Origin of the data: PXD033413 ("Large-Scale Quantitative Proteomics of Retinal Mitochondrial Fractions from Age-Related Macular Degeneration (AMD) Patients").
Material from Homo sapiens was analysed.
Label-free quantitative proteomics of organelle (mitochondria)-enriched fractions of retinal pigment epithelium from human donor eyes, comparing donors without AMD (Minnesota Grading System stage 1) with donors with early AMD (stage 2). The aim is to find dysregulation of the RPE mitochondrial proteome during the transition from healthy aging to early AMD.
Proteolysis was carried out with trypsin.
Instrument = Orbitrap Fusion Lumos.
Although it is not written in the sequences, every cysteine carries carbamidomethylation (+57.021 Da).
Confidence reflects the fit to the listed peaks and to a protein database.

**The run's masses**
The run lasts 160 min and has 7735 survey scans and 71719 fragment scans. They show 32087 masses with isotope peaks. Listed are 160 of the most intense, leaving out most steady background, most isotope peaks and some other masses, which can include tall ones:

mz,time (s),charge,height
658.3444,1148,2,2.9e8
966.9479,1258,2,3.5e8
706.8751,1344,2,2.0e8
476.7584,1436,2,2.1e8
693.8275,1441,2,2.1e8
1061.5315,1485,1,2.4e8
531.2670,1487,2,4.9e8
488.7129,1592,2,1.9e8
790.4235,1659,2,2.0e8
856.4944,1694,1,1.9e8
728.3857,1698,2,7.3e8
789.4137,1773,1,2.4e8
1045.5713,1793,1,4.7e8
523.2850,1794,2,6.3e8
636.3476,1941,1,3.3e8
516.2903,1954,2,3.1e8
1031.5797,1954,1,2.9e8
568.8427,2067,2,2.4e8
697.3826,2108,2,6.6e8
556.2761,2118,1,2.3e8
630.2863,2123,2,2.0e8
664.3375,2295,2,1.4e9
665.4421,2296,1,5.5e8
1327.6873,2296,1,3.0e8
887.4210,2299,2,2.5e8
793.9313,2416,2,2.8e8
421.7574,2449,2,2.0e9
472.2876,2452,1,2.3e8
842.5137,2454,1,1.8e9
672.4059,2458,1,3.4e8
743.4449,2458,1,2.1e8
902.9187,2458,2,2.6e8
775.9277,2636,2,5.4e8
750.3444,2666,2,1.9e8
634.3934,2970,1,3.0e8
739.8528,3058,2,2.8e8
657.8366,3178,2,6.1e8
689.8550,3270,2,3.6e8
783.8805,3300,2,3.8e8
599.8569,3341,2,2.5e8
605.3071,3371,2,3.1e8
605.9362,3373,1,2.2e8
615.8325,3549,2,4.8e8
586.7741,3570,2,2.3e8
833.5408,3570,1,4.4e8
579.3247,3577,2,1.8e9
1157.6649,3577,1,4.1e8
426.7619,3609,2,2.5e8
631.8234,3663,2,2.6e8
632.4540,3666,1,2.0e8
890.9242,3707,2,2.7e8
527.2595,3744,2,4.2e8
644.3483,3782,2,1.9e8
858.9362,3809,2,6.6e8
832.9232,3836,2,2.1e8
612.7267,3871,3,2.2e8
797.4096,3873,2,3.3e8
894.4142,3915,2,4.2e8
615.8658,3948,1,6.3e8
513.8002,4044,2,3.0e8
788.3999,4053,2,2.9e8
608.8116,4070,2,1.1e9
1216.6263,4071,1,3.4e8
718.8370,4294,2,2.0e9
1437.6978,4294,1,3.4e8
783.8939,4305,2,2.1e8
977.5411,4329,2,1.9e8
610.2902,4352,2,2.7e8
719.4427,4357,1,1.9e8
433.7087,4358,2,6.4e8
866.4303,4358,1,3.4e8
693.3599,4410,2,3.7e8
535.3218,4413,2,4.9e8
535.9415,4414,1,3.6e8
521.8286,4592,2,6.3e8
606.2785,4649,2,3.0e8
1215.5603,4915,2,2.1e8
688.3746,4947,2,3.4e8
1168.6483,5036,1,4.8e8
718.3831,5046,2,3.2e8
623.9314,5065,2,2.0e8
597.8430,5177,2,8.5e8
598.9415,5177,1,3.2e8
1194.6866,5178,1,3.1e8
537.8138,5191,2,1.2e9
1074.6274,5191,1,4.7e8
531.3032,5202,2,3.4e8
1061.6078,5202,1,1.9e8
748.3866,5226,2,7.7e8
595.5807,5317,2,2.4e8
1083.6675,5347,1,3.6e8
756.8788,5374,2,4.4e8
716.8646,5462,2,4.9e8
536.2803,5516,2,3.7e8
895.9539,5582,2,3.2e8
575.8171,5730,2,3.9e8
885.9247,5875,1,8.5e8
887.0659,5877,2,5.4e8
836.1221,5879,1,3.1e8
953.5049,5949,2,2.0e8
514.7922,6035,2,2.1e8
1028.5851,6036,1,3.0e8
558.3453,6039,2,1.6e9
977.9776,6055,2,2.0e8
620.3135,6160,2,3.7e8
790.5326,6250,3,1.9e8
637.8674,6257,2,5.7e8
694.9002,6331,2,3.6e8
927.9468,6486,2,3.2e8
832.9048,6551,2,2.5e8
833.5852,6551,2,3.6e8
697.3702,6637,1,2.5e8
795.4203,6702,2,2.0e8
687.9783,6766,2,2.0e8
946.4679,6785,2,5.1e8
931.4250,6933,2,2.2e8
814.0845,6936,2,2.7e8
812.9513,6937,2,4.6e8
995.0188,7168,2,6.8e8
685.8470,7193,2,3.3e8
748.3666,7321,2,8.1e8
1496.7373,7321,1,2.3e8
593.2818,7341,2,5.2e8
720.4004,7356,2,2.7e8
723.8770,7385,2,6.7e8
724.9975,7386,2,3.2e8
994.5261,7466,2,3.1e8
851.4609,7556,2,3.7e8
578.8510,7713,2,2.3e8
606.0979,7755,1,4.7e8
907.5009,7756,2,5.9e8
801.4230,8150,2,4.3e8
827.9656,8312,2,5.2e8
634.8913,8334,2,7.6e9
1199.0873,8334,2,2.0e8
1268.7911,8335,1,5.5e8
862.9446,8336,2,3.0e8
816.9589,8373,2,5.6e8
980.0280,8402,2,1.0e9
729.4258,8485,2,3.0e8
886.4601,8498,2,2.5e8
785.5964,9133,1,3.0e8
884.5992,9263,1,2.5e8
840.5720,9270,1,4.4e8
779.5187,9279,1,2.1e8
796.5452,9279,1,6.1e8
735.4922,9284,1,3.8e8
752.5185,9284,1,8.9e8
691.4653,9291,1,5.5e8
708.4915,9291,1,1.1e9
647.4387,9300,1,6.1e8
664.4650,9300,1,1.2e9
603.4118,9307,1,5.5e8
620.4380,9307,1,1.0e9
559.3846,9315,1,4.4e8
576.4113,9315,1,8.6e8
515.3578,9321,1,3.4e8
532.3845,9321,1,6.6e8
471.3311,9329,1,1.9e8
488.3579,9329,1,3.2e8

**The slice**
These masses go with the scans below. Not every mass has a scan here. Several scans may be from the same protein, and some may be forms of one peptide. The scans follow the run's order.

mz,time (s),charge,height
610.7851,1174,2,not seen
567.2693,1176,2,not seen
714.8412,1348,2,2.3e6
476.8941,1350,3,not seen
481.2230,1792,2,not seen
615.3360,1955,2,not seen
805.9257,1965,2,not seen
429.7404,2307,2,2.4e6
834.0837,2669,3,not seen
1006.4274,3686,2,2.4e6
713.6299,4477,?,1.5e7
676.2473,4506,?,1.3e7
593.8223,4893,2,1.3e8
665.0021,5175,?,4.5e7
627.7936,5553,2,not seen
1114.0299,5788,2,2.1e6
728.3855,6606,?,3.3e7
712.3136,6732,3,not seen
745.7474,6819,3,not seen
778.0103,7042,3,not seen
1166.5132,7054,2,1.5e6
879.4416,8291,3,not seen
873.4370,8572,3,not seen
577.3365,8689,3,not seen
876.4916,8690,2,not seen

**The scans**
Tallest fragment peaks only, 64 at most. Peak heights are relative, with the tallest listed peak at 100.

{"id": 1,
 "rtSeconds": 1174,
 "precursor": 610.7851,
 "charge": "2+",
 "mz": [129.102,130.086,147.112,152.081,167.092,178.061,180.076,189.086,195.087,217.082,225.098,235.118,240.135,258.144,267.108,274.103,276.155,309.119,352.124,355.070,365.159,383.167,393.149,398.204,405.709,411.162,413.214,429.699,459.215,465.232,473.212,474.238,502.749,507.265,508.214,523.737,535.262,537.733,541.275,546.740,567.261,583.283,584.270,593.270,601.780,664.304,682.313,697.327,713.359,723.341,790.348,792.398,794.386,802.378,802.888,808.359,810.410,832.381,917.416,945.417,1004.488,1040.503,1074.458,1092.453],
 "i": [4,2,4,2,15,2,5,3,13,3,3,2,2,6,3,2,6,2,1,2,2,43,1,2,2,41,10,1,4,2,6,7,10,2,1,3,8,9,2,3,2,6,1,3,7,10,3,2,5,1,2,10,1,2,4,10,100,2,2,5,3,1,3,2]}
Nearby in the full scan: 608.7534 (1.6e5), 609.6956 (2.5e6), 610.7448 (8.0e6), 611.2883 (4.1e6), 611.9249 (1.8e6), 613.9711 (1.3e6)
Assigned peaks: 147.11 y1 | 276.16 y2 | 413.21 y3 | 541.28 y4 | 713.36 y6 | 810.41 y7 | 405.71 y7^2 | 474.24 y8^2 | 1004.49 y9 | 502.75 y9^2 | 217.08 b2 | 274.10 b3 | 411.16 b4 | 508.21 b5 | 808.36 b8 | 945.42 b9 | 473.21 b9^2 | 1074.46 b10 | 537.73 b10^2 | 129.10 y1-H2O | 130.09 y1-NH3 | 258.14 y2-H2O | 792.40 y7-H2O | 465.23 y8-H2O^2 | 393.15 b4-H2O | 790.35 b8-H2O | 189.09 a2 | 383.17 a4 | 917.42 a9 | 601.78 parent-H2O^2 | 167.09 int GH-CO | 195.09 int GH | 235.12 int HP | 267.11 int HE | 398.20 int PTAQ | 535.26 int PTAQH | 664.30 int PTAQHE
Peptide candidates:
  SEGHPTAQHEK	0.99
Source protein: Very long-chain specific acyl-CoA dehydrogenase, mitochondrial (ACADVL, P49748)

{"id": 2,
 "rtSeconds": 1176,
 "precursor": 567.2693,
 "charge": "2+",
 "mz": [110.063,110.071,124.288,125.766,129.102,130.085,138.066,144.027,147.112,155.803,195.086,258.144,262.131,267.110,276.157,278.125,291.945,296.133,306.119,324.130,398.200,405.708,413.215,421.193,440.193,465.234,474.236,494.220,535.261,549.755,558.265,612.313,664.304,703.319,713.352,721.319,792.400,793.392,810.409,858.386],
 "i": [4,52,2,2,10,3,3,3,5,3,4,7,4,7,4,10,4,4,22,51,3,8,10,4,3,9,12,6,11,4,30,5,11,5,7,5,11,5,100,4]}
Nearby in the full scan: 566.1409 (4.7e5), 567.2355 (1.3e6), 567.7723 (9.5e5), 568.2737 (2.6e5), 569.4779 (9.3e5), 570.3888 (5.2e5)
Against scan 1, the neutral mass is about 87.03 Da lighter. The peaks in common include that scan's y1, y2, y3, y6, y7, y7^2 and y8^2. Shifted by that mass, divided by the ion's charge: scan 1's b4 to 324.13 (b3 here), b8 to 721.32 (b7 here), b9 to 858.39 (b8 here), b10^2 to 494.22 (b9^2 here).
Assigned peaks: 147.11 y1 | 276.16 y2 | 413.22 y3 | 612.31 y5 | 713.35 y6 | 810.41 y7 | 405.71 y7^2 | 474.24 y8^2 | 324.13 b3 | 721.32 b7 | 858.39 b8 | 494.22 b9^2 | 129.10 y1-H2O | 130.09 y1-NH3 | 258.14 y2-H2O | 792.40 y7-H2O | 793.39 y7-NH3 | 465.23 y8-H2O^2 | 306.12 b3-H2O | 703.32 b7-H2O | 296.13 a3 | 558.27 parent-H2O^2 | 195.09 int GH | 267.11 int HE | 398.20 int PTAQ | 535.26 int PTAQH | 664.30 int PTAQHE | 110.07 imm(H)
Peptide candidates:
  EGHPTAQHEK	0.99
Source protein: Very long-chain specific acyl-CoA dehydrogenase, mitochondrial (ACADVL, P49748)

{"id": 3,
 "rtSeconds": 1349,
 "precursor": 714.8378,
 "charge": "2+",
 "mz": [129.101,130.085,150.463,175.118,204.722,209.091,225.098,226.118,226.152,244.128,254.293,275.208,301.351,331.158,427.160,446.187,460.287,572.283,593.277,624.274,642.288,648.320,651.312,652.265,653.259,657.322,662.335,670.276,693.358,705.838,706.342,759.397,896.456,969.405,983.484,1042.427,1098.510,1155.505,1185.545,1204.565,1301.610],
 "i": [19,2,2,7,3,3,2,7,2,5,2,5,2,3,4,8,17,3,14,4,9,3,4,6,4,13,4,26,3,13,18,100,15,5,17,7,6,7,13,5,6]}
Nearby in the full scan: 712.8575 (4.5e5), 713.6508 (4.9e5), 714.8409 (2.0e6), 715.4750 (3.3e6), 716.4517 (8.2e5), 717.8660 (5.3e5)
Assigned peaks: 175.12 y1 | 460.29 y4 | 759.40 y7 | 896.46 y8 | 983.48 y9 | 1098.51 y10 | 1185.55 y11 | 593.28 y11^2 | 657.32 y12^2 | 244.13 b2 | 331.16 b3 | 446.19 b4 | 670.28 b6 | 648.32 y12-H2O^2 | 226.12 b2-H2O | 652.27 b6-H2O | 653.26 b6-NH3 | 705.84 parent-H2O^2 | 225.10 int SH | 706.34 parent-H2O^2 iso1
Peptide candidates:
  DKSDSHPSDALTR	0.99
Source protein: Very long-chain specific acyl-CoA dehydrogenase, mitochondrial (ACADVL, P49748)

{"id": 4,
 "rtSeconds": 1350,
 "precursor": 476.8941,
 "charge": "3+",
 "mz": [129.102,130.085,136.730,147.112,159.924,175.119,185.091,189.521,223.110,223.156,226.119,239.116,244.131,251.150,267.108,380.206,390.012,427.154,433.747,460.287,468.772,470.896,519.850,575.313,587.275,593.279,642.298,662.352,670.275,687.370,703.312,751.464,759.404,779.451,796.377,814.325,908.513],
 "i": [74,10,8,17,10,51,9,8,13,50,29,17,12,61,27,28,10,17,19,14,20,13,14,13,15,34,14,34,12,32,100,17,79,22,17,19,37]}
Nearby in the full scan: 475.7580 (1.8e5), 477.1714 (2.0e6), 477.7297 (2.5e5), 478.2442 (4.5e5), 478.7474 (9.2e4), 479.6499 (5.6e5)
The same neutral mass as scan 3, at another charge and at about the same time. The peaks in common include scan 3's b2, b6, y1, y4, y7 and y11^2.
Assigned peaks: 175.12 y1 | 460.29 y4 | 575.31 y5 | 662.35 y6 | 759.40 y7 | 380.21 y7^2 | 593.28 y11^2 | 244.13 b2 | 670.28 b6 | 226.12 b2-H2O | 470.90 parent-H2O^3 | 427.15 int SDSH
Peptide candidates:
  DKSDSHPSDALTR	0.99
Source protein: Very long-chain specific acyl-CoA dehydrogenase, mitochondrial (ACADVL, P49748)

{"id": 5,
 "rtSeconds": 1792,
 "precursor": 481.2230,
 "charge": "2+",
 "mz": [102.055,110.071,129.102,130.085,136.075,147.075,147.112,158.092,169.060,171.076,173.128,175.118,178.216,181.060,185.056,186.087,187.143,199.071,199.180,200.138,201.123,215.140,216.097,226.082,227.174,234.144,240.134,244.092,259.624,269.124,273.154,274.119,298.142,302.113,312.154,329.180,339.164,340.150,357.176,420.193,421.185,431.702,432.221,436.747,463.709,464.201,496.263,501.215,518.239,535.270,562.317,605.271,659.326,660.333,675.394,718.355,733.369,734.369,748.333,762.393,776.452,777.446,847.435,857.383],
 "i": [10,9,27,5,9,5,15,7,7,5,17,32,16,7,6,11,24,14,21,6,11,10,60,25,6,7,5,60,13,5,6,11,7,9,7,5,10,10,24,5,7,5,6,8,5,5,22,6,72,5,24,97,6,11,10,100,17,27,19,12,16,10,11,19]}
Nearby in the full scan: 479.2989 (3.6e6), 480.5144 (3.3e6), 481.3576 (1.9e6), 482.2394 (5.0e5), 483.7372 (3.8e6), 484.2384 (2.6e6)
Assigned peaks: 175.12 y1 | 421.19 y3 | 518.24 y4 | 259.62 y4^2 | 605.27 y5 | 718.36 y6 | 244.09 b2 | 357.18 b3 | 158.09 y1-NH3 | 501.22 y4-NH3 | 226.08 b2-H2O | 339.16 b3-H2O | 340.15 b3-NH3 | 216.10 a2 | 329.18 a3 | 173.13 int LS-CO | 201.12 int LS | 102.06 imm(E)
Peptide candidates:
  NELSPMDR	0.99
Source protein: Hormone-sensitive lipase (LIPE, Q05469)

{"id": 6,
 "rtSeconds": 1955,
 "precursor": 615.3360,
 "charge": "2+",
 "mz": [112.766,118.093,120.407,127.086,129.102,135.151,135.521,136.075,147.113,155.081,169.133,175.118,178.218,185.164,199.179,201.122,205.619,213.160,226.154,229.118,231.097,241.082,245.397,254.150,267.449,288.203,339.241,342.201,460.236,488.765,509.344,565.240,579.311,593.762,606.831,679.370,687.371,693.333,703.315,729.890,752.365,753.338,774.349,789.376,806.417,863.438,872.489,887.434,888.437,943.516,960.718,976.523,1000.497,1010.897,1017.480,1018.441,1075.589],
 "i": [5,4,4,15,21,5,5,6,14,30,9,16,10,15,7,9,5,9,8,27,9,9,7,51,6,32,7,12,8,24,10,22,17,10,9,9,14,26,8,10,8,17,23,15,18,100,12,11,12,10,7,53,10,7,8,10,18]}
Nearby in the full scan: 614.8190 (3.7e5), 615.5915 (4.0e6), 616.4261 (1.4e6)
Assigned peaks: 175.12 y1 | 565.24 y4 | 693.33 y5 | 806.42 y6 | 863.44 y7 | 976.52 y8 | 488.77 y8^2 | 1075.59 y9 | 155.08 b2 | 254.15 b3 | 127.09 a2 | 226.15 a3 | 185.16 int VL-CO | 213.16 int VL
Peptide candidates:
  GPVLGLKECTR	0.99
Source protein: Prosaposin (PSAP, P07602)

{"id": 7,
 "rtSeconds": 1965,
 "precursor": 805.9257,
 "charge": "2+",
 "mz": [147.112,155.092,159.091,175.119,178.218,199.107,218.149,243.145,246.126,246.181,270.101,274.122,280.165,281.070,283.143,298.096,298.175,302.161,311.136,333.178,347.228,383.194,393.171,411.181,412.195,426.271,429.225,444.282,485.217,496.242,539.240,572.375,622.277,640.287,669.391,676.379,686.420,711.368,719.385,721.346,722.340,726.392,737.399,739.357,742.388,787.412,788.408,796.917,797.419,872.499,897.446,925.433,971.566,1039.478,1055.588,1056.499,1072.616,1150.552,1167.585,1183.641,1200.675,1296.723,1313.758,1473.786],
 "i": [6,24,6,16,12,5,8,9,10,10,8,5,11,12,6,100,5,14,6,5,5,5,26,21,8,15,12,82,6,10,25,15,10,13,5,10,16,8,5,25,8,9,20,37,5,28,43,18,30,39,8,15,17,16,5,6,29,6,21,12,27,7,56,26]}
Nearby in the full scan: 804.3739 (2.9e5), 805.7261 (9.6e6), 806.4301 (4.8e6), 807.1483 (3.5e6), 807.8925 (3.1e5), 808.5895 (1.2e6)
Assigned peaks: 147.11 y1 | 246.18 y2 | 347.23 y3 | 444.28 y4 | 572.38 y5 | 686.42 y6 | 872.50 y7 | 971.57 y8 | 1072.62 y9 | 1200.68 y10 | 1313.76 y11 | 1473.79 y12 | 737.40 y12^2 | 298.10 b2 | 411.18 b3 | 539.24 b4 | 640.29 b5 | 739.36 b6 | 925.43 b7 | 1039.48 b8 | 426.27 y4-H2O | 669.39 y6-NH3 | 1055.59 y9-NH3 | 1183.64 y10-NH3 | 1296.72 y11-NH3 | 393.17 b3-H2O | 622.28 b5-H2O | 721.35 b6-H2O | 1150.55 b9-NH3 | 270.10 a2 | 897.45 a7 | 796.92 parent-H2O^2 | 797.42 parent-NH3^2 | 199.11 int PT | 243.15 int NK | 246.13 int CL-CO | 274.12 int CL | 280.17 int PTV-H2O | 298.18 int PTV | 429.23 int WNK | 159.09 imm(W)
Peptide candidates:
  HCLQTVWNKPTVK	0.99
Source protein: Prosaposin (PSAP, P07602)

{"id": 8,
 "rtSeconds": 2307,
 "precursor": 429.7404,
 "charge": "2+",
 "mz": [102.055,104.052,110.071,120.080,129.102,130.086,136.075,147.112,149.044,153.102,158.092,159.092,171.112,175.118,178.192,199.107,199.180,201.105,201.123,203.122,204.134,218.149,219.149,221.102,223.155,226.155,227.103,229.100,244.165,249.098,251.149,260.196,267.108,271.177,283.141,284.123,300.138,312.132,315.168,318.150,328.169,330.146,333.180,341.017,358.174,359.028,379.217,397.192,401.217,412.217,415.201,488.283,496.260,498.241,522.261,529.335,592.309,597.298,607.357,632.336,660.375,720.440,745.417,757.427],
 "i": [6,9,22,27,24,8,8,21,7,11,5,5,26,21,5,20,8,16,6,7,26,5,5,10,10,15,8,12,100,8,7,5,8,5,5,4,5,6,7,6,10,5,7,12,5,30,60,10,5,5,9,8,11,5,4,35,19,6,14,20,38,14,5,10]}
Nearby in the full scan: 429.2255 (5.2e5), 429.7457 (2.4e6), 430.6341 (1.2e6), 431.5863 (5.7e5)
Assigned peaks: 147.11 y1 | 244.17 y2 | 529.34 y5 | 660.38 y6 | 757.43 y7 | 379.22 y7^2 | 199.11 b2 | 330.15 b3 | 129.10 y1-H2O | 130.09 y1-NH3 | 226.16 y2-H2O | 498.24 b5-H2O | 171.11 a2 | 201.11 int PM-CO | 229.10 int PM | 300.14 int MVS-H2O | 318.15 int MVS | 328.17 int PMV | 415.20 int PMVS | 104.05 imm(M)
Peptide candidates:
  TPMVSVPK	0.99
Source protein: Oxysterol-binding protein-related protein 8 (OSBPL8, Q9BZF1)

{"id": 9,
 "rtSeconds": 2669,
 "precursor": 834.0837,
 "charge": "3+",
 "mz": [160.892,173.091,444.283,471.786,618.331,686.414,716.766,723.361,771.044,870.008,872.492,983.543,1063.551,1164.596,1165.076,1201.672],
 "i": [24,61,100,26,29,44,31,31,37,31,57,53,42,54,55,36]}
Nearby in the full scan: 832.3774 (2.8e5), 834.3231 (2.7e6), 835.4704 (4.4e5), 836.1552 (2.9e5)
Against scan 7, the neutral mass is about 889.39 Da heavier. Shared peaks include that scan's y4, y6 and y7.
Assigned peaks: 444.28 y4 | 686.41 y6 | 872.49 y7 | 983.54 y17^2 | 1063.55 y18^2 | 1164.60 y20^2 | 173.09 b2
Peptide candidates:
  TASDCGAVKHCLQTVWNKPTVK	0.90
Source protein: Prosaposin (PSAP, P07602)

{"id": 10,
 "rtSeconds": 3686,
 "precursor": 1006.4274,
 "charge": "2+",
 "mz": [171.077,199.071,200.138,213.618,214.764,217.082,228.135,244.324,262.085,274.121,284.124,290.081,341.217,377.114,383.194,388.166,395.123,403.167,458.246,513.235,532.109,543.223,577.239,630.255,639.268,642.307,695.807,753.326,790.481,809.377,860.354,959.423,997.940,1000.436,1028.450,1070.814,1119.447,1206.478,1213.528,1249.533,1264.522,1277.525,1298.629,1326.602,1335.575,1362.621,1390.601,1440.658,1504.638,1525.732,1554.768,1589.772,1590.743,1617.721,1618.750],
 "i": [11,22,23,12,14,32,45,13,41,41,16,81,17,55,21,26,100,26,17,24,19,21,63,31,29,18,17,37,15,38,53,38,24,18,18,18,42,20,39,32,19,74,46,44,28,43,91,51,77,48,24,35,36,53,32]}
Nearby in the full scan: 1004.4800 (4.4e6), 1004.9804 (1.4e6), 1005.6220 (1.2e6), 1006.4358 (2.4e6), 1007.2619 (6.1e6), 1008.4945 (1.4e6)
Assigned peaks: 395.12 y3 | 577.24 b5 | 860.35 b8 | 959.42 b9 | 1119.45 b10 | 1206.48 b11 | 1277.53 b12 | 639.27 b12^2 | 1390.60 b13 | 695.81 b13^2 | 1504.64 b14 | 1617.72 b15 | 809.38 b15^2 | 217.08 y2-H2O | 377.11 y3-H2O | 1264.52 y11-NH3 | 1213.53 b12-CH4SO | 630.26 b12-H2O^2 | 1326.60 b13-CH4SO | 1440.66 b14-CH4SO | 1249.53 a12 | 200.14 int LN-CO | 228.14 int LN | 262.09 int CE-CO | 274.12 int LC | 284.12 int PGE | 290.08 int CE | 341.22 int LNL | 383.19 int PGEV | 388.17 int NLC | 543.22 int PGEVC
Peptide candidates:
  GEM[Oxidation]SRPGEVCSALNLCES	0.95
Source protein: Prosaposin (PSAP, P07602)

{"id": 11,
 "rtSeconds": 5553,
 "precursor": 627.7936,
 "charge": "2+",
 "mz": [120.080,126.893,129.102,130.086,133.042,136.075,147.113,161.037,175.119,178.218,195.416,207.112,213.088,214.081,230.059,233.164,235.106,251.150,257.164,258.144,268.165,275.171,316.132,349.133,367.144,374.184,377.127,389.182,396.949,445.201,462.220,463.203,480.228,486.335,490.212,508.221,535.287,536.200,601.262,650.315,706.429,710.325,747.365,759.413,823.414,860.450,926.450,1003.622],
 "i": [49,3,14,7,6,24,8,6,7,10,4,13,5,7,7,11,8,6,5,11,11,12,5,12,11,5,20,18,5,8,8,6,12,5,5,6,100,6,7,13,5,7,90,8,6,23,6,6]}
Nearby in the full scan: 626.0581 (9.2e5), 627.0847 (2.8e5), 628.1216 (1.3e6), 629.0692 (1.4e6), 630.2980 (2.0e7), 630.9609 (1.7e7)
Assigned peaks: 147.11 y1 | 275.17 y2 | 535.29 y4 | 650.32 y5 | 747.37 y6 | 374.18 y6^2 | 860.45 y7 | 508.22 b4 | 129.10 y1-H2O | 130.09 y1-NH3 | 258.14 y2-NH3 | 230.06 b2-H2O | 377.13 b3-H2O | 490.21 b4-H2O | 133.04 a1 | 367.14 a3 | 480.23 a4 | 207.11 int SF-CO | 213.09 int PD | 235.11 int SF | 389.18 int PYQ | 601.26 int PDPYQ | 120.08 imm(F) | 136.08 imm(Y)
Peptide candidates:
  CSFLPDPYQK	0.99
Source protein: Prosaposin (PSAP, P07602)

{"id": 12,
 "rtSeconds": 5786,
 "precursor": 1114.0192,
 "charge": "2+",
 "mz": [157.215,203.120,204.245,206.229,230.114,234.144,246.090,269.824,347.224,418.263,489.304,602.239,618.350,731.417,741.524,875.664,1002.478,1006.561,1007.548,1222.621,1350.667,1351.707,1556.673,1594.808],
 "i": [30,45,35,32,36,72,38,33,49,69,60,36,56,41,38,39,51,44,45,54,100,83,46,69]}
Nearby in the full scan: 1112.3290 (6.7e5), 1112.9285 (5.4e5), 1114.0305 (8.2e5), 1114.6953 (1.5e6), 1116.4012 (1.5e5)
Assigned peaks: 234.14 y2 | 347.22 y3 | 418.26 y4 | 489.30 y5 | 618.35 y6 | 731.42 y7 | 1006.56 y9 | 1222.62 y11 | 1350.67 y13 | 203.12 a2 | 230.11 int GAT | 246.09 int NM
Peptide candidates:
  MVSANMDQGATDFQIEAAISK	0.90
Source protein: Very long-chain specific acyl-CoA dehydrogenase, mitochondrial (ACADVL, P49748)

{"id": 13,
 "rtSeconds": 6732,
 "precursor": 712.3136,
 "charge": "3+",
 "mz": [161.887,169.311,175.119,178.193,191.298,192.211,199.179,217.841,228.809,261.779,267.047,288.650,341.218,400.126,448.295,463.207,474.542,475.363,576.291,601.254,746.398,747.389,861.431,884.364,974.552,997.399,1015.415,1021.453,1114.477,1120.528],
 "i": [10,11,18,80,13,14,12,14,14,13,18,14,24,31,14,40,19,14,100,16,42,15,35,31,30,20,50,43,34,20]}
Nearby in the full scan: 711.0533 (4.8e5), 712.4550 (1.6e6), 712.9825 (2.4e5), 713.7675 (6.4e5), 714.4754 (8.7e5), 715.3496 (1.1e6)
Assigned peaks: 175.12 y1 | 463.21 y3 | 576.29 y4 | 288.65 y4^2 | 746.40 y6 | 861.43 y7 | 1021.45 y8 | 1120.53 y9 | 400.13 b3 | 884.36 b7 | 1015.42 b8 | 1114.48 b9 | 997.40 b8-H2O
Peptide candidates:
  [Gln->pyro-Glu]-QQCLFHSMVCDGIIQCR	0.99
Source protein: Sortilin-related receptor (SORL1, Q92673)

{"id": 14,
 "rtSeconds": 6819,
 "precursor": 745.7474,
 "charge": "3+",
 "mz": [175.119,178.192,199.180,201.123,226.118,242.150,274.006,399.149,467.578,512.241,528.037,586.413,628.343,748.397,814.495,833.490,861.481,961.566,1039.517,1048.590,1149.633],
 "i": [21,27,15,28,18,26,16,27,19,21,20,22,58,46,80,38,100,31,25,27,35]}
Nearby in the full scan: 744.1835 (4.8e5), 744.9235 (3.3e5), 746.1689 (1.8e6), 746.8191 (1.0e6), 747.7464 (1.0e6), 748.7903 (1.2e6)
Assigned peaks: 175.12 y1 | 586.41 y5 | 814.50 y7 | 961.57 y8 | 1048.59 y9 | 1149.63 y10 | 748.40 b6 | 861.48 b7 | 833.49 a7 | 201.12 int TV | 226.12 int PQ
Peptide candidates:
  YRDTVLLPQTSFPMKLLGR	0.90
Source protein: Isoleucine--tRNA ligase, mitochondrial (IARS2, Q9NSE4)

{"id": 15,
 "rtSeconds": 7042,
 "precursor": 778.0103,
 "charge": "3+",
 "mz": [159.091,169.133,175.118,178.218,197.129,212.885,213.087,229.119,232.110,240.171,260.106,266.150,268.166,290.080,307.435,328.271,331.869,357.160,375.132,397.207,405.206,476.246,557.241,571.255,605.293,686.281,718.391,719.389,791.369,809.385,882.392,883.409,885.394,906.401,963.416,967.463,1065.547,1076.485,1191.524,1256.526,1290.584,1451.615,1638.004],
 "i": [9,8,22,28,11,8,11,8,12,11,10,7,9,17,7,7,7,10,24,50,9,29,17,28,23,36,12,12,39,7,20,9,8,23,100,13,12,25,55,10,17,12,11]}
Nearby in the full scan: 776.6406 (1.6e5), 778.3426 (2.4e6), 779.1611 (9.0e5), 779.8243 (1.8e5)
Assigned peaks: 175.12 y1 | 405.21 y3 | 476.25 y4 | 605.29 y5 | 791.37 y6 | 906.40 y7 | 963.42 y8 | 1076.49 y9 | 1191.52 y10 | 1290.58 y11 | 290.08 b2 | 557.24 b5 | 686.28 b6 | 882.39 b8 | 1256.53 b11 | 169.13 int PV-CO | 197.13 int PV | 229.12 int DL | 232.11 int VC-CO | 260.11 int VC | 268.17 int PGI | 357.16 int PVC | 375.13 int CVD | 397.21 int PGIE | 571.26 int PVCVD | 159.09 imm(W)
Peptide candidates:
  ECPGIEPVCVDLGDWEATER	0.99
Source protein: L-xylulose reductase (DCXR, Q7Z4W1)

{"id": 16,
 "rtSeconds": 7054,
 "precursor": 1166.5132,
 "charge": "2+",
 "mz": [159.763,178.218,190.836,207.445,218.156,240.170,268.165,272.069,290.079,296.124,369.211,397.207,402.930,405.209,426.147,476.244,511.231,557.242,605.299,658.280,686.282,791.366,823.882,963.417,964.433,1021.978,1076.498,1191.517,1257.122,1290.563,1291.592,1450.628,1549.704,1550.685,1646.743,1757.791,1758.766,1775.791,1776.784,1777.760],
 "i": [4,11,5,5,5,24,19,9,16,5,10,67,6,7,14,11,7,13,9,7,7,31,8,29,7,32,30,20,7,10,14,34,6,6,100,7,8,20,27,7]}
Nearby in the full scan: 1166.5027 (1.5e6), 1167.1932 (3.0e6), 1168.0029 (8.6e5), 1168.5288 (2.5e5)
The same neutral mass as scan 15, at another charge and at about the same time. Shared peaks include scan 15's b6, y3, y4, y5, y6, y8, y9 and y10.
Assigned peaks: 405.21 y3 | 476.24 y4 | 605.30 y5 | 791.37 y6 | 963.42 y8 | 1076.50 y9 | 1191.52 y10 | 1450.63 y12 | 1549.70 y13 | 1646.74 y14 | 823.88 y14^2 | 1775.79 y15 | 1021.98 y18^2 | 290.08 b2 | 557.24 b5 | 686.28 b6 | 1757.79 y15-H2O | 1758.77 y15-NH3 | 964.43 y17-H2O^2 | 272.07 b2-H2O | 426.15 b4-H2O | 268.17 int PGI | 397.21 int PGIE | 1776.78 y15 iso1
Peptide candidates:
  ECPGIEPVCVDLGDWEATER	0.99
Source protein: L-xylulose reductase (DCXR, Q7Z4W1)

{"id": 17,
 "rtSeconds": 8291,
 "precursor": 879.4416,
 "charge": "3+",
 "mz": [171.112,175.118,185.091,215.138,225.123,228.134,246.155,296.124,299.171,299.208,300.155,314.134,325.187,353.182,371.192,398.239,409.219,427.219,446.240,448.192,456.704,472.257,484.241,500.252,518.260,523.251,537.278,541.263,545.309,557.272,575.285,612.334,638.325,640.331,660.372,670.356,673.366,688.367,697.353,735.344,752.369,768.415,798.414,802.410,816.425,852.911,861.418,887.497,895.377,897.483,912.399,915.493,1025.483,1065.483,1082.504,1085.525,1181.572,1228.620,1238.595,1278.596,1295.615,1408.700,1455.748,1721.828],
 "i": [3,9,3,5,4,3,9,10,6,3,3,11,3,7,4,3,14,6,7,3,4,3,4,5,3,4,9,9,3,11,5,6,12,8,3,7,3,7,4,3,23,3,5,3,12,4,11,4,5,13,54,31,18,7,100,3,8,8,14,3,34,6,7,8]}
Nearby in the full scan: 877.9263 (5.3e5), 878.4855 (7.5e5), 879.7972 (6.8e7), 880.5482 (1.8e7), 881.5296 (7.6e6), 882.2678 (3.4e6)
Assigned peaks: 175.12 y1 | 246.16 y2 | 409.22 y3 | 537.28 y4 | 638.33 y5 | 752.37 y6 | 912.40 y7 | 456.70 y7^2 | 1025.48 y8 | 1082.50 y9 | 1181.57 y10 | 1238.60 y11 | 1295.62 y12 | 1408.70 y13 | 1721.83 y16 | 861.42 y16^2 | 300.16 b3 | 371.19 b4 | 518.26 b5 | 575.29 b6 | 688.37 b7 | 816.43 b8 | 915.49 b9 | 1228.62 b12 | 1455.75 b15 | 735.34 y6-NH3 | 895.38 y7-NH3 | 448.19 y7-NH3^2 | 1065.48 y9-NH3 | 1278.60 y12-NH3 | 852.91 y16-NH3^2 | 225.12 b2-H2O | 353.18 b4-H2O | 500.25 b5-H2O | 557.27 b6-H2O | 670.36 b7-H2O | 798.41 b8-H2O | 897.48 b9-H2O | 215.14 a2 | 660.37 a7 | 887.50 a9 | 171.11 int LG | 185.09 int PS | 228.13 int QV | 296.12 int PSE-H2O | 299.17 int GLQ | 314.13 int PSE | 325.19 int QVP | 398.24 int GLQV | 427.22 int PSEL | 446.24 int FGLQ | 484.24 int PSELG | 541.26 int PSELGG
Peptide candidates:
  ELGAFGLQVPSELGGVGLCNTQYAR	0.99
Source protein: Very long-chain specific acyl-CoA dehydrogenase, mitochondrial (ACADVL, P49748)

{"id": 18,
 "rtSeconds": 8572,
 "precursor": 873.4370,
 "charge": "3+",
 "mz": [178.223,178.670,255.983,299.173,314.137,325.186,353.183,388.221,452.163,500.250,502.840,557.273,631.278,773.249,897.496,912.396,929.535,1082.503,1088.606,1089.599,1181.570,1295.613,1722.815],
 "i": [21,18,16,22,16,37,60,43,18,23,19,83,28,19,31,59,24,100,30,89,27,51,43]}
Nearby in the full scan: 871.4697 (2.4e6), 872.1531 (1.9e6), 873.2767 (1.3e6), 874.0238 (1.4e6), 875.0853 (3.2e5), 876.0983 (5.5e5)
Assigned peaks: 912.40 y7 | 1082.50 y9 | 1181.57 y10 | 1295.61 y12 | 353.18 b4 | 500.25 b5 | 557.27 b6 | 325.19 a4 | 299.17 int GLQ | 314.14 int PSE
Peptide candidates:
  [Glu->pyro-Glu]-ELGAFGLQVPSELGGVGLCNTQYAR	0.35
Source protein: Very long-chain specific acyl-CoA dehydrogenase, mitochondrial (ACADVL, P49748), if the peptide is right

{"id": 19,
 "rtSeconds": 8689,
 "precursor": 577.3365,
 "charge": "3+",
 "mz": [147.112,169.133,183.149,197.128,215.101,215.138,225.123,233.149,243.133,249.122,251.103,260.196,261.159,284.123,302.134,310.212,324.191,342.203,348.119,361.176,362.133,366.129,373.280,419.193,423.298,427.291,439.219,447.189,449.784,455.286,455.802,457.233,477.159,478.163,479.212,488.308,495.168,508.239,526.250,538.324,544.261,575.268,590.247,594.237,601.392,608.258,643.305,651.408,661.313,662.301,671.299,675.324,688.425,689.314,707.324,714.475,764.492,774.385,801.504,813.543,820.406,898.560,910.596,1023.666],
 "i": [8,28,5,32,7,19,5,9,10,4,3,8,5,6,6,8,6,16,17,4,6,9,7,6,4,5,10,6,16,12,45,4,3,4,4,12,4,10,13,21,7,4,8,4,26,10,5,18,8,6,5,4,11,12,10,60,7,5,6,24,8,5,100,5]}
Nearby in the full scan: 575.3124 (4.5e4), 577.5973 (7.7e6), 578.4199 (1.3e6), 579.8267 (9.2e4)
Assigned peaks: 147.11 y1 | 260.20 y2 | 373.28 y3 | 488.31 y4 | 601.39 y5 | 714.48 y6 | 813.54 y7 | 910.60 y8 | 455.80 y8^2 | 243.13 b2 | 342.20 b3 | 457.23 b4 | 544.26 b5 | 707.32 b6 | 820.41 b7 | 225.12 b2-H2O | 324.19 b3-H2O | 439.22 b4-H2O | 526.25 b5-H2O | 689.31 b6-H2O | 215.14 a2 | 169.13 int PV-CO | 197.13 int PV | 215.10 int VD | 251.10 int SY | 284.12 int VDS-H2O | 302.13 int VDS | 310.21 int LPV | 348.12 int DSY-H2O | 366.13 int DSY | 423.30 int LPVI | 455.29 int ILDI | 479.21 int DSYL | 538.32 int PVILD | 651.41 int PVILDI
Peptide candidates:
  EIVDSYLPVILDIIK	0.99
Source protein: Prosaposin (PSAP, P07602)

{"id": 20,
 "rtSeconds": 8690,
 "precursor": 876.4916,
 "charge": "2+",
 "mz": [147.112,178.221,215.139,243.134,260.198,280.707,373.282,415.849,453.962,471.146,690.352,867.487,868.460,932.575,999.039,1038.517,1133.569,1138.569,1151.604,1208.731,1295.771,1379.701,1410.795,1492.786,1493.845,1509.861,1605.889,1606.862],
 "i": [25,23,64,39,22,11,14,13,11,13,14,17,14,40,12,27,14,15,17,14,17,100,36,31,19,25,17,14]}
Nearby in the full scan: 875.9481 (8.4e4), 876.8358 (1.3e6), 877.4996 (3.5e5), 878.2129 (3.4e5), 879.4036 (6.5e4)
Assigned peaks: no assignments
Peptide candidates: unassigned

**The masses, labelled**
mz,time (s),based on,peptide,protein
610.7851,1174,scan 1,SEGHPTAQHEK,ACADVL
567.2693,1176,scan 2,EGHPTAQHEK,ACADVL
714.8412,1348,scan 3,DKSDSHPSDALTR,ACADVL
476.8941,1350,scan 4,DKSDSHPSDALTR,ACADVL
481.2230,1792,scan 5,NELSPMDR,LIPE
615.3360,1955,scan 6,GPVLGLKECTR,PSAP
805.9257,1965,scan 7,HCLQTVWNKPTVK,PSAP
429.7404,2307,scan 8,TPMVSVPK,OSBPL8
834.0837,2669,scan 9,TASDCGAVKHCLQTVWNKPTVK,PSAP
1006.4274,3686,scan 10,GEM[Oxidation]SRPGEVCSALNLCES,PSAP
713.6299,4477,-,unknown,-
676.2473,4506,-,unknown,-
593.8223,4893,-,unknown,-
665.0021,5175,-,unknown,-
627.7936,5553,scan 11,CSFLPDPYQK,PSAP
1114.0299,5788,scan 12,MVSANMDQGATDFQIEAAISK,ACADVL
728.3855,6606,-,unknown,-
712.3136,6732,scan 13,[Gln->pyro-Glu]-QQCLFHSMVCDGIIQCR,SORL1
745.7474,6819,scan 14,YRDTVLLPQTSFPMKLLGR,IARS2
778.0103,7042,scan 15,ECPGIEPVCVDLGDWEATER,DCXR
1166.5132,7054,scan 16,ECPGIEPVCVDLGDWEATER,DCXR
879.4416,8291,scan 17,ELGAFGLQVPSELGGVGLCNTQYAR,ACADVL
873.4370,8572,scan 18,[Glu->pyro-Glu]-ELGAFGLQVPSELGGVGLCNTQYAR (only a guess),"ACADVL, if the peptide is right"
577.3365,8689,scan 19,EIVDSYLPVILDIIK,PSAP
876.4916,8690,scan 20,unknown,-

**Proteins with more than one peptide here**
- Scans 1, 2, 3, 4, 12 and 17: 5 peptides of Very long-chain specific acyl-CoA dehydrogenase, mitochondrial (ACADVL, P49748). These scans cover residues 50-62, 138-162, 399-419 and 590-600 of its 655 residues. Scan 18 may belong here too.
- Scans 6, 7, 9, 10, 11 and 19: 6 peptides of Prosaposin (PSAP, P07602). These scans cover residues 17-27, 38-59, 108-140 and 440-449 of its 524 residues.